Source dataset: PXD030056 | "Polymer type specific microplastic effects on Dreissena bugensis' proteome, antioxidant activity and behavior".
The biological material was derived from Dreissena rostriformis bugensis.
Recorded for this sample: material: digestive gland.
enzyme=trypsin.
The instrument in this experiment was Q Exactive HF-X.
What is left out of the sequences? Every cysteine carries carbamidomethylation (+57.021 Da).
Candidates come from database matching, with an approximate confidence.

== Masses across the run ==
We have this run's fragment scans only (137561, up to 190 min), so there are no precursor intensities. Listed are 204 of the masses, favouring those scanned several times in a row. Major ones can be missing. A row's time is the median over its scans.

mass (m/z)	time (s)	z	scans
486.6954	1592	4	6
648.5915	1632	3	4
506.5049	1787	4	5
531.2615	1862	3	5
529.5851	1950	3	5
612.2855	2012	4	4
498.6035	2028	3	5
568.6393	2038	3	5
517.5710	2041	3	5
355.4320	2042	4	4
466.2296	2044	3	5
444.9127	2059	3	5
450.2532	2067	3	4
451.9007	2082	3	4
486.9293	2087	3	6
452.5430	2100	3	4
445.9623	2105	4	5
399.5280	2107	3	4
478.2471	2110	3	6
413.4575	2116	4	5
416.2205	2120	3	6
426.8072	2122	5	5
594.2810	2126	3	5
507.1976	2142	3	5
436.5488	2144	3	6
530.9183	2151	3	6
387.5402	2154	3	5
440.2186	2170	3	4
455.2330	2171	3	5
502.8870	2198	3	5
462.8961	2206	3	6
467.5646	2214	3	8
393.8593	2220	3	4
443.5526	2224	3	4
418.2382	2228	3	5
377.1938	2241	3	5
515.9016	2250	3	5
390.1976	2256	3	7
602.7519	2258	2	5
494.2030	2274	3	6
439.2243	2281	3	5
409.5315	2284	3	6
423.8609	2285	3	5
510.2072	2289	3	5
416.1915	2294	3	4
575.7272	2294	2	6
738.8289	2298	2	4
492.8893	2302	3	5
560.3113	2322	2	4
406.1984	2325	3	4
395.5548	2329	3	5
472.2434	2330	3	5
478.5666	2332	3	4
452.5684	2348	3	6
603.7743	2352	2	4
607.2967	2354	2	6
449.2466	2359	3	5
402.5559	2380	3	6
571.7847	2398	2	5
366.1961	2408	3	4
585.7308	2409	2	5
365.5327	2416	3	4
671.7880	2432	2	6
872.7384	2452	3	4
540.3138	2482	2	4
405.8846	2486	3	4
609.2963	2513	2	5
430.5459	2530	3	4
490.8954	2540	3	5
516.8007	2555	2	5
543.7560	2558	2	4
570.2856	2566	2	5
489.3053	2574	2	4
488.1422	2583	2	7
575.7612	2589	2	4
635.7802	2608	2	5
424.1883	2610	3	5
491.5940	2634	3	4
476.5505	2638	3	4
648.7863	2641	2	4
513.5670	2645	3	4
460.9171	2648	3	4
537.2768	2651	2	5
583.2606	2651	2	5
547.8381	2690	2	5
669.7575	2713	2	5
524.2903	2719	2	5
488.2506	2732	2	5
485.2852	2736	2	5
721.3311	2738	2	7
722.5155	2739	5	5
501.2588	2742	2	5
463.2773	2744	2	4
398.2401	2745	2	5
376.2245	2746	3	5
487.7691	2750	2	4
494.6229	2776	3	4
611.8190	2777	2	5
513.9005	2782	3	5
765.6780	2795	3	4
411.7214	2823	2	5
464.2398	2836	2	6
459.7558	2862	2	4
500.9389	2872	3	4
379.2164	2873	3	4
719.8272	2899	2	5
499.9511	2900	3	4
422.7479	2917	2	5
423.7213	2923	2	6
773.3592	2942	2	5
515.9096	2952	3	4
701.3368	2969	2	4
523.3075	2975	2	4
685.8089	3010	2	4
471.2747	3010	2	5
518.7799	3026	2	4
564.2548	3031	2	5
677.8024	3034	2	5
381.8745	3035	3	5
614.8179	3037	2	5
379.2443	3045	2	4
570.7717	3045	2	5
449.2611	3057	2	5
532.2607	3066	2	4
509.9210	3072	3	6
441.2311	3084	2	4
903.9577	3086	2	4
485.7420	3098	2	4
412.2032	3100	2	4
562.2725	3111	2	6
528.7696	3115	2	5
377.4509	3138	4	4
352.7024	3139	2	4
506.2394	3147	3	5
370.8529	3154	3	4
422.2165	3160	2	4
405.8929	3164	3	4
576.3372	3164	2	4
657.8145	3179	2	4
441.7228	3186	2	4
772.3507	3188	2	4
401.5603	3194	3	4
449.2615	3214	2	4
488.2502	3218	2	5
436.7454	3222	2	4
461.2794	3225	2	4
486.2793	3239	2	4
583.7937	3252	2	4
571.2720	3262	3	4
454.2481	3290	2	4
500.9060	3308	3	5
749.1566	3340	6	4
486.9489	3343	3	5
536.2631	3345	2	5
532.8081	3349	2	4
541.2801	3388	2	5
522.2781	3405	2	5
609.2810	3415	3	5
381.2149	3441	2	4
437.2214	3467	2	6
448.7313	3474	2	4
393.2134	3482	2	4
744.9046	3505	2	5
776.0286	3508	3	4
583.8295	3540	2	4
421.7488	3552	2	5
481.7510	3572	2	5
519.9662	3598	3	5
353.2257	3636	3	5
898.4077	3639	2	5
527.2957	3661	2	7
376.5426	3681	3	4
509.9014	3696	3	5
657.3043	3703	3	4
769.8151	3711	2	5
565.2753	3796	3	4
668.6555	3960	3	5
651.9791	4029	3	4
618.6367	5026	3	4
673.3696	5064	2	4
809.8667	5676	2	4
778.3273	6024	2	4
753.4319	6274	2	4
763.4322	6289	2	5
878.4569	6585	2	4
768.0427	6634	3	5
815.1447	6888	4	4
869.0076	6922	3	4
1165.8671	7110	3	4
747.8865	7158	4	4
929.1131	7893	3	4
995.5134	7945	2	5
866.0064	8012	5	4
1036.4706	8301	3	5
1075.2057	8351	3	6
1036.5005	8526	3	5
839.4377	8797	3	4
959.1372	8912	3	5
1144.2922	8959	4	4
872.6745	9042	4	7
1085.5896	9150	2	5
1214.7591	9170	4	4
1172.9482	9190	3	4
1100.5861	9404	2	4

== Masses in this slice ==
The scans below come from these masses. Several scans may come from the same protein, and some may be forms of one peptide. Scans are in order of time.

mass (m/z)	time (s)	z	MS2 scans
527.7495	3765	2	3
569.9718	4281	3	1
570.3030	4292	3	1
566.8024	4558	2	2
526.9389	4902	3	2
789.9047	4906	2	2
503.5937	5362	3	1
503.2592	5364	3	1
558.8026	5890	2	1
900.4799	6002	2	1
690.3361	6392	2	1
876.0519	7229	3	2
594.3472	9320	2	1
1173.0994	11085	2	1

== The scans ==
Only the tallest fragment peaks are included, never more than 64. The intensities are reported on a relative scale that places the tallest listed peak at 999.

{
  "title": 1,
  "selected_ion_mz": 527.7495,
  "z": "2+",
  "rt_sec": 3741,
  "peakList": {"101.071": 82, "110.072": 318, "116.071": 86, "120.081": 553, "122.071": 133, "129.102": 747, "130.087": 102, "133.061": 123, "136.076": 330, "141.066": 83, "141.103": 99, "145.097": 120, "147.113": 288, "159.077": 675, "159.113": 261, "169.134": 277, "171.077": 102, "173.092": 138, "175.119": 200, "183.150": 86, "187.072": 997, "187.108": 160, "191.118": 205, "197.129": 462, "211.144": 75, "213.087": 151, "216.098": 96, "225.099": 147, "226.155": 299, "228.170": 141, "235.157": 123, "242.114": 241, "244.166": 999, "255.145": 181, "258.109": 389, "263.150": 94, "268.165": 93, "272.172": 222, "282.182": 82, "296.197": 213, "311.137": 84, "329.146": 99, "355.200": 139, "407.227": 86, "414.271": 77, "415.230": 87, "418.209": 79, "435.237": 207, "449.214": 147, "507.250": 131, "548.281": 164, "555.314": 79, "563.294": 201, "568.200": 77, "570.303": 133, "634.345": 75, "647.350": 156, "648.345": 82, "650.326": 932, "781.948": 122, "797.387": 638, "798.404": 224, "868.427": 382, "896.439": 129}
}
Peaks accounted for:
101.071	Q immonium
120.081	F immonium
136.076	Y immonium
159.077	a2
175.119	y1
187.072	b2
216.098	internal SQ
255.145	y2-NH3
258.109	b3
272.172	y2
418.209	y3-NH3
435.237	y3
563.294	y4
650.326	y5
797.387	y6
868.427	y7
Assignment: DAAFSQYPR
P(correct): 99%

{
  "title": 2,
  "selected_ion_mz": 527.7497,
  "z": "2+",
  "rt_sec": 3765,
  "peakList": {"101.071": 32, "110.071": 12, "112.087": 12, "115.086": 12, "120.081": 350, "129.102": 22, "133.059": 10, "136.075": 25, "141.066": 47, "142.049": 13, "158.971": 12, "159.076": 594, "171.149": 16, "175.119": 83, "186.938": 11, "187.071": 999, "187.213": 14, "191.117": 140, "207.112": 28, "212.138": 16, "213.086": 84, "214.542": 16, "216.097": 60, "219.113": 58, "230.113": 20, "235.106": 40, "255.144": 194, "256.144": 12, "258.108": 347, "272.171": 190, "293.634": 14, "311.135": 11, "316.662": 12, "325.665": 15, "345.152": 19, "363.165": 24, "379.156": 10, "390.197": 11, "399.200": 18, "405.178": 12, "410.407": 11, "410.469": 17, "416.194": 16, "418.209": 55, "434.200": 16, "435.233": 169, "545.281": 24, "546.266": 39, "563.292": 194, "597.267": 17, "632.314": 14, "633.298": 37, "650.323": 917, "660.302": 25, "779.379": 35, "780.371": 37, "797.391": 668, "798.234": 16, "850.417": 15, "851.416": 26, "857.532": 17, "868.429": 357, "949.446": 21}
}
The same precursor as scan 1 and at about the same time. Recurring here: that scan's b3, y1, y2, y3, y4, y5, y6 and y7.
Peaks accounted for:
101.071	Q immonium
112.087	R-NH3 immonium
120.081	F immonium
136.075	Y immonium
159.076	a2
175.119	y1
187.071	b2
191.117	internal AF-CO
207.112	internal FS-CO
216.097	internal SQ
219.113	internal AF
230.113	a3
235.106	internal FS
255.144	y2-NH3
258.108	b3
272.171	y2
316.662	y5-H2O(2+)
325.665	y5(2+)
345.152	internal FSQ-H2O
363.165	internal FSQ
390.197	y6-H2O(2+)
399.200	y6(2+)
405.178	b4
418.209	y3-NH3
434.200	internal AFSQ
435.233	y3
545.281	y4-H2O
546.266	y4-NH3
563.292	y4
632.314	y5-H2O
633.298	y5-NH3
650.323	y5
779.379	y6-H2O
780.371	y6-NH3
797.391	y6
850.417	y7-H2O
868.429	y7
Assignment: DAAFSQYPR
P(correct): 99%

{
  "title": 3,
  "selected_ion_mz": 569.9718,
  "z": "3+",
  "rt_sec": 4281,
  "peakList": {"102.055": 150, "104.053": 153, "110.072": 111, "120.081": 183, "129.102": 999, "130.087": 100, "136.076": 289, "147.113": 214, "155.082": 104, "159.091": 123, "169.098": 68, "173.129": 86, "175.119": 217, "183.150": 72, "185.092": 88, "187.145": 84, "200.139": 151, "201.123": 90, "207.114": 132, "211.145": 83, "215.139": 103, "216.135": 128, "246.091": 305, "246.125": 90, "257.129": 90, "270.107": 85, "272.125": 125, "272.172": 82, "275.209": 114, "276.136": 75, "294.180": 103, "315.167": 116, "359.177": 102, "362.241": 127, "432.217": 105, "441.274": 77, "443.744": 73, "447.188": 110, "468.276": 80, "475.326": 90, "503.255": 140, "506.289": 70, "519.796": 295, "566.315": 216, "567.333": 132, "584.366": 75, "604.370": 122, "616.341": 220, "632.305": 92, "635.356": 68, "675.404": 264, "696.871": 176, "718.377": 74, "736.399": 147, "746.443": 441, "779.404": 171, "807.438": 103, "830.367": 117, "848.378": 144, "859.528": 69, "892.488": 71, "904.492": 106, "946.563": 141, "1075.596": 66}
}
Peaks accounted for:
102.055	E immonium
129.102	y1-H2O
130.087	y1-NH3
136.076	Y immonium
147.113	y1
200.139	b2
270.107	internal DPG
272.125	internal AAE
275.209	y2
315.167	b3
362.241	y3
447.188	internal PGYE
475.326	y4
604.370	y5
632.305	b6
675.404	y6
696.871	y13(2+)
746.443	y7
830.367	b8-H2O
848.378	b8
859.528	y8
946.563	y9
1075.596	y10
Assignment: AKDPGYESIAAELSKK isolated at M+1
P(correct): 99%

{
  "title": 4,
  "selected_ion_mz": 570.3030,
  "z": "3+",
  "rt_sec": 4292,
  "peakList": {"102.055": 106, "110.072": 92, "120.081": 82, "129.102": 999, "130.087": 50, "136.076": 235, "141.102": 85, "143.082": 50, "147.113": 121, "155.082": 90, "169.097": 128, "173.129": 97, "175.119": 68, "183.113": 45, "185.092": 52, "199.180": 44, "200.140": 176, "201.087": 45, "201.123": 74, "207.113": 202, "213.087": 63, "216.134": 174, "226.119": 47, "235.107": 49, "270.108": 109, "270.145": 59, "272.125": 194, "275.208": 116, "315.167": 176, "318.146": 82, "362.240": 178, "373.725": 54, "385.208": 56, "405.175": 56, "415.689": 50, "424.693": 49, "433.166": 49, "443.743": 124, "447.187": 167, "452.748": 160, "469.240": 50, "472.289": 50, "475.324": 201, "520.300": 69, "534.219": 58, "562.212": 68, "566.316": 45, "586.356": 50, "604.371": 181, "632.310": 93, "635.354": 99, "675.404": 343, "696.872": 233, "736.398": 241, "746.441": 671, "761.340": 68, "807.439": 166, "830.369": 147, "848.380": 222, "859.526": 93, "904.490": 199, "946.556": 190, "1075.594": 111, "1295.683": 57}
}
Peaks accounted for:
102.055	E immonium
129.102	y1-H2O
130.087	y1-NH3
136.076	Y immonium
143.082	internal AA
147.113	y1
155.082	internal PG
173.129	internal SI-CO
183.113	b2-NH3
185.092	internal DP-CO
200.140	b2
201.087	internal AE
201.123	internal SI
213.087	internal DP
216.134	internal SK
226.119	b5-H2O(2+)
270.108	internal DPG
272.125	internal AAE
275.208	y2
315.167	b3
318.146	internal PGY
362.240	y3
373.725	y7(2+)
385.208	internal IAAE
415.689	b8-H2O(2+)
424.693	b8(2+)
447.187	internal PGYE
469.240	b5
475.324	y4
534.219	internal PGYES
586.356	y5-H2O
604.371	y5
632.310	b6
675.404	y6
696.872	y13(2+)
746.441	y7
761.340	b7
830.369	b8-H2O
848.380	b8
859.526	y8
946.556	y9
1075.594	y10
1295.683	y12
Assignment: AKDPGYESIAAELSKK isolated at M+2
P(correct): 99%

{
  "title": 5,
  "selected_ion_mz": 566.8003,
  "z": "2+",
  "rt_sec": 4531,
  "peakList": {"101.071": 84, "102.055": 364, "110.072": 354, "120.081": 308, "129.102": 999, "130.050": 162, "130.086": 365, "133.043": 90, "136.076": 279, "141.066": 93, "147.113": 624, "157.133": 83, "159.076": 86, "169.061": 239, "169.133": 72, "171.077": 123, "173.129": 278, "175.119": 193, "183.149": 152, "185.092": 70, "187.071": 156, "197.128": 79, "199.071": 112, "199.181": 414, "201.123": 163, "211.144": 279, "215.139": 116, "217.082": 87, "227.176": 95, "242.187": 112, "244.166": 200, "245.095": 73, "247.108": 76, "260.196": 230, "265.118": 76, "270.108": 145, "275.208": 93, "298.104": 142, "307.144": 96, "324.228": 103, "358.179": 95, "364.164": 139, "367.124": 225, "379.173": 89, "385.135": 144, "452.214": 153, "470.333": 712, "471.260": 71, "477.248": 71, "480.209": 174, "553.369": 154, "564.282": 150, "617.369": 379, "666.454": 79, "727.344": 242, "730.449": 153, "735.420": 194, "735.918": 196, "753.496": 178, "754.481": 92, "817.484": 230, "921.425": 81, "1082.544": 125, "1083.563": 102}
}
Peaks accounted for:
102.055	a1
129.102	y1-H2O
130.086	y1-NH3
147.113	y1
159.076	a2
169.061	b2-H2O
187.071	b2
242.187	y2-H2O
260.196	y2
298.104	b3-H2O
324.228	internal PLI
358.179	internal LM[Oxidation]P
385.135	b4-H2O
470.333	y4
471.260	internal LM[Oxidation]PL
553.369	y5-CH4SO
617.369	y5
666.454	y6-CH4SO
730.449	y6
817.484	y7
Assignment: EGESLM[Oxidation]PLIK
P(correct): 99%

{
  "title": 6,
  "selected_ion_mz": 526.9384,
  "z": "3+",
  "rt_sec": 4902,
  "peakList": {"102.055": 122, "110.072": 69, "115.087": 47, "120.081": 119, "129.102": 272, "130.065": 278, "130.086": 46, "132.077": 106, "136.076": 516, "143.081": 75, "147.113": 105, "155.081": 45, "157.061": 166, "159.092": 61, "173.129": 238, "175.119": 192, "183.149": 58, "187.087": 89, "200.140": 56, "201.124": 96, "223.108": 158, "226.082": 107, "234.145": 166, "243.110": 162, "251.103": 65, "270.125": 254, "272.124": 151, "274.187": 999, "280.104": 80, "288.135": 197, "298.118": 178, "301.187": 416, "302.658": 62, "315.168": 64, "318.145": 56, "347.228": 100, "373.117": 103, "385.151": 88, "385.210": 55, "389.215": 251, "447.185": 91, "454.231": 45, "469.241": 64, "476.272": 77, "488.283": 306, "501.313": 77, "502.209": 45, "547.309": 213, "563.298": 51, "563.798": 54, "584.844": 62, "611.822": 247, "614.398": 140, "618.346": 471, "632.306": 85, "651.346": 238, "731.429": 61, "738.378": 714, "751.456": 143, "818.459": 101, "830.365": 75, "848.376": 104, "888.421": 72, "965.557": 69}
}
Peaks accounted for:
102.055	E immonium
129.102	y1-H2O
130.086	y1-NH3
136.076	Y immonium
147.113	y1
200.140	b2
234.145	y2
272.124	internal AAE
315.168	b3
318.145	internal PGY
347.228	y3
385.210	internal IAAE
447.185	internal PGYE
469.241	b5
476.272	y4
547.309	y5
618.346	y6
632.306	b6
731.429	y7
818.459	y8
830.365	b8-H2O
848.376	b8
Assignment: AKDPGYESIAAELSK
P(correct): 99%

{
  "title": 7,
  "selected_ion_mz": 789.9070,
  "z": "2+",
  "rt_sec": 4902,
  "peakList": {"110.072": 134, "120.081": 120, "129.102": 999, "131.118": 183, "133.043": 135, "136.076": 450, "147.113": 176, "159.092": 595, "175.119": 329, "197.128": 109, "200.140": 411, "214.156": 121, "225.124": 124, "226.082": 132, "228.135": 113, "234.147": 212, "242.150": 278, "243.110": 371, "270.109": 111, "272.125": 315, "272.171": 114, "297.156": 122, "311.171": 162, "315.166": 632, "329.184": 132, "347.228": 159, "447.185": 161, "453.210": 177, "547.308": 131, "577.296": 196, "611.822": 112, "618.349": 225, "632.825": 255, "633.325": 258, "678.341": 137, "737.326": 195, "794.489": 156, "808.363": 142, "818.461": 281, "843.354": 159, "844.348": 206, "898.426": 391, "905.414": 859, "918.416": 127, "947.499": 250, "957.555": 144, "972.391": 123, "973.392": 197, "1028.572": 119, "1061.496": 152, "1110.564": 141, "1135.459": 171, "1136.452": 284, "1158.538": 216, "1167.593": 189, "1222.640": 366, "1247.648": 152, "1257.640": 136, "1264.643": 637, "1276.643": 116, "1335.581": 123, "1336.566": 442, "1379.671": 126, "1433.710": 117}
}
Same neutral mass as scan 6, in a different charge state and at about the same time. Recurring here: that scan's b2, b3, y1, y2, y3, y5, y6 and y8.
Peaks accounted for:
129.102	y1-H2O
136.076	Y immonium
147.113	y1
200.140	b2
234.147	y2
270.109	internal DPG
272.125	internal AAE
297.156	b3-H2O
315.166	b3
347.228	y3
447.185	internal PGYE
547.308	y5
618.349	y6
632.825	y12(2+)
633.325	y12(2+) isotope
818.461	y8
947.499	y9
1110.564	y10
1167.593	y11
1264.643	y12
1379.671	y13
Assignment: AKDPGYESIAAELSK
P(correct): 99%
Apparently also in the isolation window: QISLSHTTVQNPYGYSELSSR [z=3] - y1 175.119, b2 242.150, b3 329.184, y6 678.341, y8 898.426, y9 1061.496, y10 1158.538

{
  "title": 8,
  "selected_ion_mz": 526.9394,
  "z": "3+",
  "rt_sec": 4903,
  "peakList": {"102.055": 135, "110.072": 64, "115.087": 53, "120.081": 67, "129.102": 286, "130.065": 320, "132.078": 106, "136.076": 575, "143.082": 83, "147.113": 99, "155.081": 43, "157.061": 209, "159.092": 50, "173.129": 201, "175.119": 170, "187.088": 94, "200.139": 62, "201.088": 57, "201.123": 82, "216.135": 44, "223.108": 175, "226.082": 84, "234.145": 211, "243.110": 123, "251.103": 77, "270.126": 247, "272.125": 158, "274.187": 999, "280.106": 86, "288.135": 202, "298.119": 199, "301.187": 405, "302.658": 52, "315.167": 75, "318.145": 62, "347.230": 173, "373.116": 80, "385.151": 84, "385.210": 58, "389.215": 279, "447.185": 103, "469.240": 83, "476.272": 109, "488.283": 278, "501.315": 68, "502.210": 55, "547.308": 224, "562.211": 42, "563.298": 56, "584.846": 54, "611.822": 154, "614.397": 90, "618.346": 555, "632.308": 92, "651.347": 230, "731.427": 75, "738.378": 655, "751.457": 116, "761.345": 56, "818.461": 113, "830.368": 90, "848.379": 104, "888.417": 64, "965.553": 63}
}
Same precursor as scan 6 and at about the same time. The peaks in common include scan 6's y1, y2, y3, y4, y5, y6, y7 and y8.
Peaks accounted for:
102.055	E immonium
129.102	y1-H2O
136.076	Y immonium
147.113	y1
200.139	b2
216.135	y2-H2O
234.145	y2
272.125	internal AAE
315.167	b3
318.145	internal PGY
347.230	y3
385.210	internal IAAE
447.185	internal PGYE
469.240	b5
476.272	y4
547.308	y5
618.346	y6
632.308	b6
731.427	y7
761.345	b7
818.461	y8
830.368	b8-H2O
848.379	b8
Assignment: AKDPGYESIAAELSK
P(correct): 99%

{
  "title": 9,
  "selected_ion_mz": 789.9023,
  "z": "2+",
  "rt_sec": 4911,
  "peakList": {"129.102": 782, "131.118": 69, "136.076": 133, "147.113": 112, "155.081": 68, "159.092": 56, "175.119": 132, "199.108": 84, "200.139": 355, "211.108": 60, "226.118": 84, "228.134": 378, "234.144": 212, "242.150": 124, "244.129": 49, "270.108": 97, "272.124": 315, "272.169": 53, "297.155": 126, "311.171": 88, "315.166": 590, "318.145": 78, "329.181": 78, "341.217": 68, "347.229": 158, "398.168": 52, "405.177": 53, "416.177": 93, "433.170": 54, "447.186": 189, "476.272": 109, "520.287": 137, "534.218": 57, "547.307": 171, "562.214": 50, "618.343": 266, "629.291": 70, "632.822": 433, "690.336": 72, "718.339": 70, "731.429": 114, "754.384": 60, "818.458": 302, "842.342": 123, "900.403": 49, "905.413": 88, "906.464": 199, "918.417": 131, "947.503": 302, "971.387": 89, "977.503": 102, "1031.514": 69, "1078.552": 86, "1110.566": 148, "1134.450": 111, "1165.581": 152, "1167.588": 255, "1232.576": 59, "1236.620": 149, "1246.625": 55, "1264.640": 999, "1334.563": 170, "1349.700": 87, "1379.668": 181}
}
Same neutral mass as scan 6, at another charge and at about the same time. The peaks in common include scan 6's y1, y2, y3, y4, y5, y6, y7 and y8.
Peaks accounted for:
129.102	y1-H2O
136.076	Y immonium
147.113	y1
155.081	internal PG
200.139	b2
234.144	y2
244.129	internal KD
270.108	internal DPG
272.124	internal AAE
297.155	b3-H2O
315.166	b3
318.145	internal PGY
347.229	y3
416.177	b8-NH3(2+)
433.170	internal DPGY
447.186	internal PGYE
476.272	y4
534.218	internal PGYES
547.307	y5
618.343	y6
632.822	y12(2+)
690.336	y13(2+)
731.429	y7
754.384	y14(2+)
818.458	y8
947.503	y9
1110.566	y10
1167.588	y11
1232.576	b12
1246.625	y12-H2O
1264.640	y12
1379.668	y13
Assignment: AKDPGYESIAAELSK
P(correct): 99%

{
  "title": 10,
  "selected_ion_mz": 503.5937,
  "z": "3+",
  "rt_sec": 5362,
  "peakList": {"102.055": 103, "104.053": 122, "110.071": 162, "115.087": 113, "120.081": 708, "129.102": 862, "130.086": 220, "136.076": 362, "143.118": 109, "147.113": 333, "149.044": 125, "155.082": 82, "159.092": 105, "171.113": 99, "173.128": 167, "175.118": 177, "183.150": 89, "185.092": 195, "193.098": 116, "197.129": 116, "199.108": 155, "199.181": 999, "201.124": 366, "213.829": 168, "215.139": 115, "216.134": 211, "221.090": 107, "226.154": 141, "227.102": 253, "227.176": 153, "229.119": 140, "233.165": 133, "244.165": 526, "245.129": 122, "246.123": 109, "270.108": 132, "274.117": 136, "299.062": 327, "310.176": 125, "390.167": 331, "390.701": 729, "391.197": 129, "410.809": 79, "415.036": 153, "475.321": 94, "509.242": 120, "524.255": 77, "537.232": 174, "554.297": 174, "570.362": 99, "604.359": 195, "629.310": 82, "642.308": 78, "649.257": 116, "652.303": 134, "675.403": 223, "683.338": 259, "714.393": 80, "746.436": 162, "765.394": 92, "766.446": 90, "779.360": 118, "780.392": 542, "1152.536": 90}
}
Peaks accounted for:
102.055	E immonium
129.102	y1-H2O
130.086	y1-NH3
136.076	Y immonium
147.113	y1
185.092	a2
270.108	b3
475.321	y4
604.359	y5
649.257	b6
675.403	y6
746.436	y7
Assignment: DPGYESIAAELSKK isolated at M+1
P(correct): 95%

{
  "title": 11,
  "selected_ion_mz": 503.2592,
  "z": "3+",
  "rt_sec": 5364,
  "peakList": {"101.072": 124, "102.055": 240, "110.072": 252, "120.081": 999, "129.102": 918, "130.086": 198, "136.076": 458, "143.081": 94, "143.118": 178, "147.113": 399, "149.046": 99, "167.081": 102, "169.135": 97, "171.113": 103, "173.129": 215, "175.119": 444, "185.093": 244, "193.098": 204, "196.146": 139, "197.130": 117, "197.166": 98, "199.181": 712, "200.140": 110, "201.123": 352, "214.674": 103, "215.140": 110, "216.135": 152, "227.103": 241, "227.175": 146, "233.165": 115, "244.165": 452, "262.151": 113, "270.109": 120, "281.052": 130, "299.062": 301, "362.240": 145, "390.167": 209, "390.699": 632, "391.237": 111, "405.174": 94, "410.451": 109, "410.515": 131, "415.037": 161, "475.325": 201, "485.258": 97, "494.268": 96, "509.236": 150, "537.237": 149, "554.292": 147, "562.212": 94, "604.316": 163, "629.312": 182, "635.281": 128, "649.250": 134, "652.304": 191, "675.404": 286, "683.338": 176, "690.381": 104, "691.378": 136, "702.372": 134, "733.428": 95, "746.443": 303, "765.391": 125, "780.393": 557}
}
Peaks accounted for:
102.055	E immonium
129.102	y1-H2O
130.086	y1-NH3
136.076	Y immonium
147.113	y1
185.093	a2
270.109	b3
362.240	y3
475.325	y4
562.212	b5
649.250	b6
675.404	y6
746.443	y7
Assignment: DPGYESIAAELSKK
P(correct): 99%

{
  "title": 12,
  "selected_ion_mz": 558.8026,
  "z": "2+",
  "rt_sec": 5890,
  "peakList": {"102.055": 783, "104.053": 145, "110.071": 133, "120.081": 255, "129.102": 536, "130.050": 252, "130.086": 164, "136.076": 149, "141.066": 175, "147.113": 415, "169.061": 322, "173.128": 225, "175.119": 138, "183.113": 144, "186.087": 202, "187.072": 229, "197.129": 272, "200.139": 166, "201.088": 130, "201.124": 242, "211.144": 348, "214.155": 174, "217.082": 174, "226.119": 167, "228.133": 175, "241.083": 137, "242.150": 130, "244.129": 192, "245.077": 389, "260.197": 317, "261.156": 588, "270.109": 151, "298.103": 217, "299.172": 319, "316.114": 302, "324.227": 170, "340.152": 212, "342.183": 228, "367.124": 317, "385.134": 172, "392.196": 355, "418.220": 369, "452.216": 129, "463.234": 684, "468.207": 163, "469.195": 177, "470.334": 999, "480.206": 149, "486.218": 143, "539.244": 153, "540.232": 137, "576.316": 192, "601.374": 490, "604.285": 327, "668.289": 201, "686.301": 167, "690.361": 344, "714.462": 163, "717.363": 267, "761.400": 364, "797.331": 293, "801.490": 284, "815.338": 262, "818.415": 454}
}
Against scan 5, the neutral mass is about 16.00 Da lighter. Recurring here: scan 5's b2, y1, y2 and y4. Shifted by that mass: scan 5's y5 to 601.374, y6 to 714.462, y7 to 801.490.
Peaks accounted for:
102.055	a1
104.053	M immonium
129.102	y1-H2O
130.086	y1-NH3
147.113	y1
169.061	b2-H2O
187.072	b2
260.197	y2
298.103	b3-H2O
316.114	b3
324.227	internal PLI
342.183	internal LMP
385.134	b4-H2O
470.334	y4
601.374	y5
714.462	y6
801.490	y7
Assignment: EGESLMPLIK
P(correct): 99%

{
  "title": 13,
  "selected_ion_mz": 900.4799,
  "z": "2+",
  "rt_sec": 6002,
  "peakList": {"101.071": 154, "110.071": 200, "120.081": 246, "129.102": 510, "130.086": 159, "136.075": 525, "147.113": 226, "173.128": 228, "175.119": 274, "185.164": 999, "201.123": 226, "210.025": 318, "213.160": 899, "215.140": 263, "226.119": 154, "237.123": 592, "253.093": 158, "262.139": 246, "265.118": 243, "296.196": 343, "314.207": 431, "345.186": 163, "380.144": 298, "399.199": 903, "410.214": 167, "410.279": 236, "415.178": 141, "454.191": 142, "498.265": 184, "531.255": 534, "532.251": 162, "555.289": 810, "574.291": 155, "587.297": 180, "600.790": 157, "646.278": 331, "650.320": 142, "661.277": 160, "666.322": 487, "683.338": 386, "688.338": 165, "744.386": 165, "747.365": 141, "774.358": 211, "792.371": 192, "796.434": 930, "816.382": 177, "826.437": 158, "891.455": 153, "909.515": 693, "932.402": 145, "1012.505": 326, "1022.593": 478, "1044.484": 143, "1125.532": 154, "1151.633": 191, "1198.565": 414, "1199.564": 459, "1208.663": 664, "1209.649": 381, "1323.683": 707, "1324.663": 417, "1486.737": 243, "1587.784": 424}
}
Peaks accounted for:
101.071	Q immonium
110.071	H immonium
129.102	y1-H2O
130.086	y1-NH3
136.075	Y immonium
147.113	y1
262.139	y2
399.199	y3
498.265	y4
555.289	y5
574.291	b5-H2O
666.322	y6-NH3
683.338	y6
796.434	y7
891.455	b8
909.515	y8
1022.593	y9
1151.633	y10
1208.663	y11
Assignment: VVTYEGELLLQGVHDK
P(correct): 99%

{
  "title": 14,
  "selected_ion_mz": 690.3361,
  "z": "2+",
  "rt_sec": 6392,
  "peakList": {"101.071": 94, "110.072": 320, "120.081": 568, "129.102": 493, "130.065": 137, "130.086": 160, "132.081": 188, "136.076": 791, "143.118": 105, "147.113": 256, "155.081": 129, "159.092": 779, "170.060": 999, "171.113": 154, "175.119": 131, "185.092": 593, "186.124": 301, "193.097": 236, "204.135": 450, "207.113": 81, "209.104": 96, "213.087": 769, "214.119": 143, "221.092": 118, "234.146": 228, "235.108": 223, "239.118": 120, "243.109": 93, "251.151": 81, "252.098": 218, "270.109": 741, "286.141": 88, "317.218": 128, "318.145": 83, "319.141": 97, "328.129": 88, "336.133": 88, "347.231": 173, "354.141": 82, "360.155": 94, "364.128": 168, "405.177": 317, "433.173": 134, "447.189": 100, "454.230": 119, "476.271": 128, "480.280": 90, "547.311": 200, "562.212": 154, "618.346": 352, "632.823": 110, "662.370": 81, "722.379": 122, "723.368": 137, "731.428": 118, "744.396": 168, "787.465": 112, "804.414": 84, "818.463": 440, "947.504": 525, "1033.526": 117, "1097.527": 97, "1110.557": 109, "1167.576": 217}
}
Against scan 11, the neutral mass is about 128.10 Da lighter. The peaks in common include scan 11's b3, b5 and y1. Shifted by that mass: that scan's y3 to 234.146 (y2 here), y4 to 347.231 (y3 here), y6 to 547.311 (y5 here), y7 to 618.346 (y6 here).
Peaks accounted for:
129.102	y1-H2O
130.086	y1-NH3
136.076	Y immonium
147.113	y1
155.081	internal PG
185.092	a2
193.097	internal GY-CO
213.087	b2
221.092	internal GY
234.146	y2
252.098	b3-H2O
270.109	b3
318.145	internal PGY
347.231	y3
405.177	a4
433.173	b4
447.189	internal PGYE
476.271	y4
547.311	y5
562.212	b5
618.346	y6
632.823	y12(2+)
731.428	y7
818.463	y8
947.504	y9
1110.557	y10
1167.576	y11
Assignment: DPGYESIAAELSK
P(correct): 99%

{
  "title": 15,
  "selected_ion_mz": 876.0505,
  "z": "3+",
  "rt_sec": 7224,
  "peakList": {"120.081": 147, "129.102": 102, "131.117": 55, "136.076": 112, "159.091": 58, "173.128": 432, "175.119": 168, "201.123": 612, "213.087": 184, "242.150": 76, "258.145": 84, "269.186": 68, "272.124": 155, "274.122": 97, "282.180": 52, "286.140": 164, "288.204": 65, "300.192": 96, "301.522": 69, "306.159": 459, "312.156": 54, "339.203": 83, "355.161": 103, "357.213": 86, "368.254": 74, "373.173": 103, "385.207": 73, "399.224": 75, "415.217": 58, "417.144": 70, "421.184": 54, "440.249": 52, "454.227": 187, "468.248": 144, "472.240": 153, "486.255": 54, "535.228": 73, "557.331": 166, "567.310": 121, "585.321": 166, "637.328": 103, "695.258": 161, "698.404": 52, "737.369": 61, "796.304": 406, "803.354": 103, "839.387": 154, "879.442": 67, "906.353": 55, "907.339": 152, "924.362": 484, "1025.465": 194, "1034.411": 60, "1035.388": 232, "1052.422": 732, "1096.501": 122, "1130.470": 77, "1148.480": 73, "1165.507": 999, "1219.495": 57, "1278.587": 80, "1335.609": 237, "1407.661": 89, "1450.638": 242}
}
Peaks accounted for:
136.076	Y immonium
159.091	W immonium
175.119	y1
288.204	y2
637.328	y5
803.354	b7
839.387	y7
1025.465	y8
1096.501	y9
1219.495	b11
1407.661	y12
Assignment: LPDNEYAPDGM[Oxidation]PDVAWSDYGELR
P(correct): 90%

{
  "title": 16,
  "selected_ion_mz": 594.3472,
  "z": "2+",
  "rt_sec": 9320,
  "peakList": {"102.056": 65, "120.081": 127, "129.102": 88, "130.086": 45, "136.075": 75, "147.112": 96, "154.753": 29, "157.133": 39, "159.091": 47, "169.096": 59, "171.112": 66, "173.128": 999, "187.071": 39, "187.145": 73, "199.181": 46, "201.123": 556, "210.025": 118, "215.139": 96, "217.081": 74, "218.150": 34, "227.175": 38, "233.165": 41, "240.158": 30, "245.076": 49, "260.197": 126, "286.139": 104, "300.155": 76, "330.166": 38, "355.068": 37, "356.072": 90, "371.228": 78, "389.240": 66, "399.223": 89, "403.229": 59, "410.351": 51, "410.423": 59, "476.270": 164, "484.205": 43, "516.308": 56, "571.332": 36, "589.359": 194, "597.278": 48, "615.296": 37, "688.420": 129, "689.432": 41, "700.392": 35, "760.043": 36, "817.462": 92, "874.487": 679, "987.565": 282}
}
Peaks accounted for:
102.056	E immonium
129.102	y1-H2O
130.086	y1-NH3
147.112	y1
171.112	internal IG
173.128	a2
187.071	internal GE
199.181	internal LI-CO
201.123	b2
217.081	internal SE
227.175	internal LI
260.197	y2
286.139	internal GEV
300.155	internal IGE
330.166	internal LSE
371.228	b4
389.240	y3
399.223	internal IGEV
476.270	y4
589.359	y5
688.420	y6
817.462	y7
874.487	y8
987.565	y9
Assignment: SLIGEVLSELK
P(correct): 99%

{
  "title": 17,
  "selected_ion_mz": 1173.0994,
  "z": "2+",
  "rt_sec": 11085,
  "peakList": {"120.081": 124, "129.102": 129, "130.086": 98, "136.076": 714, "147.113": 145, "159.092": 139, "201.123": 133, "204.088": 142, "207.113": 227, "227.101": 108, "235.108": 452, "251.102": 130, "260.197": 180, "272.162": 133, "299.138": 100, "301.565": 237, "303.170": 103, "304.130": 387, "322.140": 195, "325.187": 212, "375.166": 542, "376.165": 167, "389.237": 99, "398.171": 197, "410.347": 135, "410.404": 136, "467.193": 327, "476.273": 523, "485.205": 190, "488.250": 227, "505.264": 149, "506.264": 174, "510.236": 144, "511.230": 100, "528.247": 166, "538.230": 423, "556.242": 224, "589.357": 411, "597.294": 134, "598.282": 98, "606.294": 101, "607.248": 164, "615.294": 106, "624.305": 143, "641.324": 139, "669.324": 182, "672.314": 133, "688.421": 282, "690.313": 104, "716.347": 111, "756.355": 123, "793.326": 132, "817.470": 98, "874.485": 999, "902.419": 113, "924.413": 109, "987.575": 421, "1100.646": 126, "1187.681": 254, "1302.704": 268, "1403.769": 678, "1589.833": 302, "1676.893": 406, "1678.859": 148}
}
Relative to scan 16, the neutral mass is about 1157.50 Da heavier. Recurring here: scan 16's y2, y3, y4, y5, y6, y7, y8 and y9.
Peaks accounted for:
129.102	y1-H2O
130.086	y1-NH3
136.076	Y immonium
147.113	y1
159.092	W immonium
201.123	internal LS
207.113	a2
235.108	b2
251.102	internal YS
260.197	y2
272.162	internal SAL
304.130	internal YSA-H2O
322.140	internal YSA
375.166	internal SWT
389.237	y3
398.171	b3
467.193	b4-H2O
476.273	y4
485.205	b4
488.250	internal LSWT
528.247	a5
538.230	b5-H2O
556.242	b5
589.357	y5
669.324	b6
688.421	y6
756.355	b7
817.470	y7
874.485	y8
924.413	b8-H2O
987.575	y9
1100.646	y10
1187.681	y11
1302.704	y12
1403.769	y13
1589.833	y14
1676.893	y15
Assignment: AYYSALSWTDSLIGEVLSELK
P(correct): 99%

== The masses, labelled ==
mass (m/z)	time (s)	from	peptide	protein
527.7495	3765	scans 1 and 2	DAAFSQYPR	Sulfatase N-terminal domain-containing protein (A0A9D3YST6)
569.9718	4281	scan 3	AKDPGYESIAAELSKK isolated at M+1	Sulfatase N-terminal domain-containing protein (A0A9D3YST6)
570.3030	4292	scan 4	AKDPGYESIAAELSKK isolated at M+2	Sulfatase N-terminal domain-containing protein (A0A9D3YST6)
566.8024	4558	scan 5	EGESLM[Oxidation]PLIK	Sulfatase N-terminal domain-containing protein (A0A9D3YST6)
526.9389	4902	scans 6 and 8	AKDPGYESIAAELSK	Sulfatase N-terminal domain-containing protein (A0A9D3YST6)
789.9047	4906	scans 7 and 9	AKDPGYESIAAELSK	Sulfatase N-terminal domain-containing protein (A0A9D3YST6)
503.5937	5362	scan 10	DPGYESIAAELSKK isolated at M+1	Sulfatase N-terminal domain-containing protein (A0A9D3YST6)
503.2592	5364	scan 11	DPGYESIAAELSKK	Sulfatase N-terminal domain-containing protein (A0A9D3YST6)
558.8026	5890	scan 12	EGESLMPLIK	Sulfatase N-terminal domain-containing protein (A0A9D3YST6)
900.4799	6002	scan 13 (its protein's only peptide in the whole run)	VVTYEGELLLQGVHDK	Costars domain-containing protein (A0A9D4GY55) (rests on one peptide)
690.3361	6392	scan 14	DPGYESIAAELSK	Sulfatase N-terminal domain-containing protein (A0A9D3YST6)
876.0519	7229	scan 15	LPDNEYAPDGM[Oxidation]PDVAWSDYGELR	Sulfatase N-terminal domain-containing protein (A0A9D3YST6)
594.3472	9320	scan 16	SLIGEVLSELK	Sulfatase N-terminal domain-containing protein (A0A9D3YST6)
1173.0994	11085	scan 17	AYYSALSWTDSLIGEVLSELK	Sulfatase N-terminal domain-containing protein (A0A9D3YST6)

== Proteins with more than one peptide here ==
- Scans 1, 2, 3, 4, 5, 6, 7, 8, 9, 10, 11, 12, 14, 15, 16 and 17: 9 peptides of Sulfatase N-terminal domain-containing protein (DPMN_080497, A0A9D3YST6, Dreissena polymorpha). These scans cover residues 230-252, 281-301, 392-401, 409-417 and 474-489 of its 504 residues.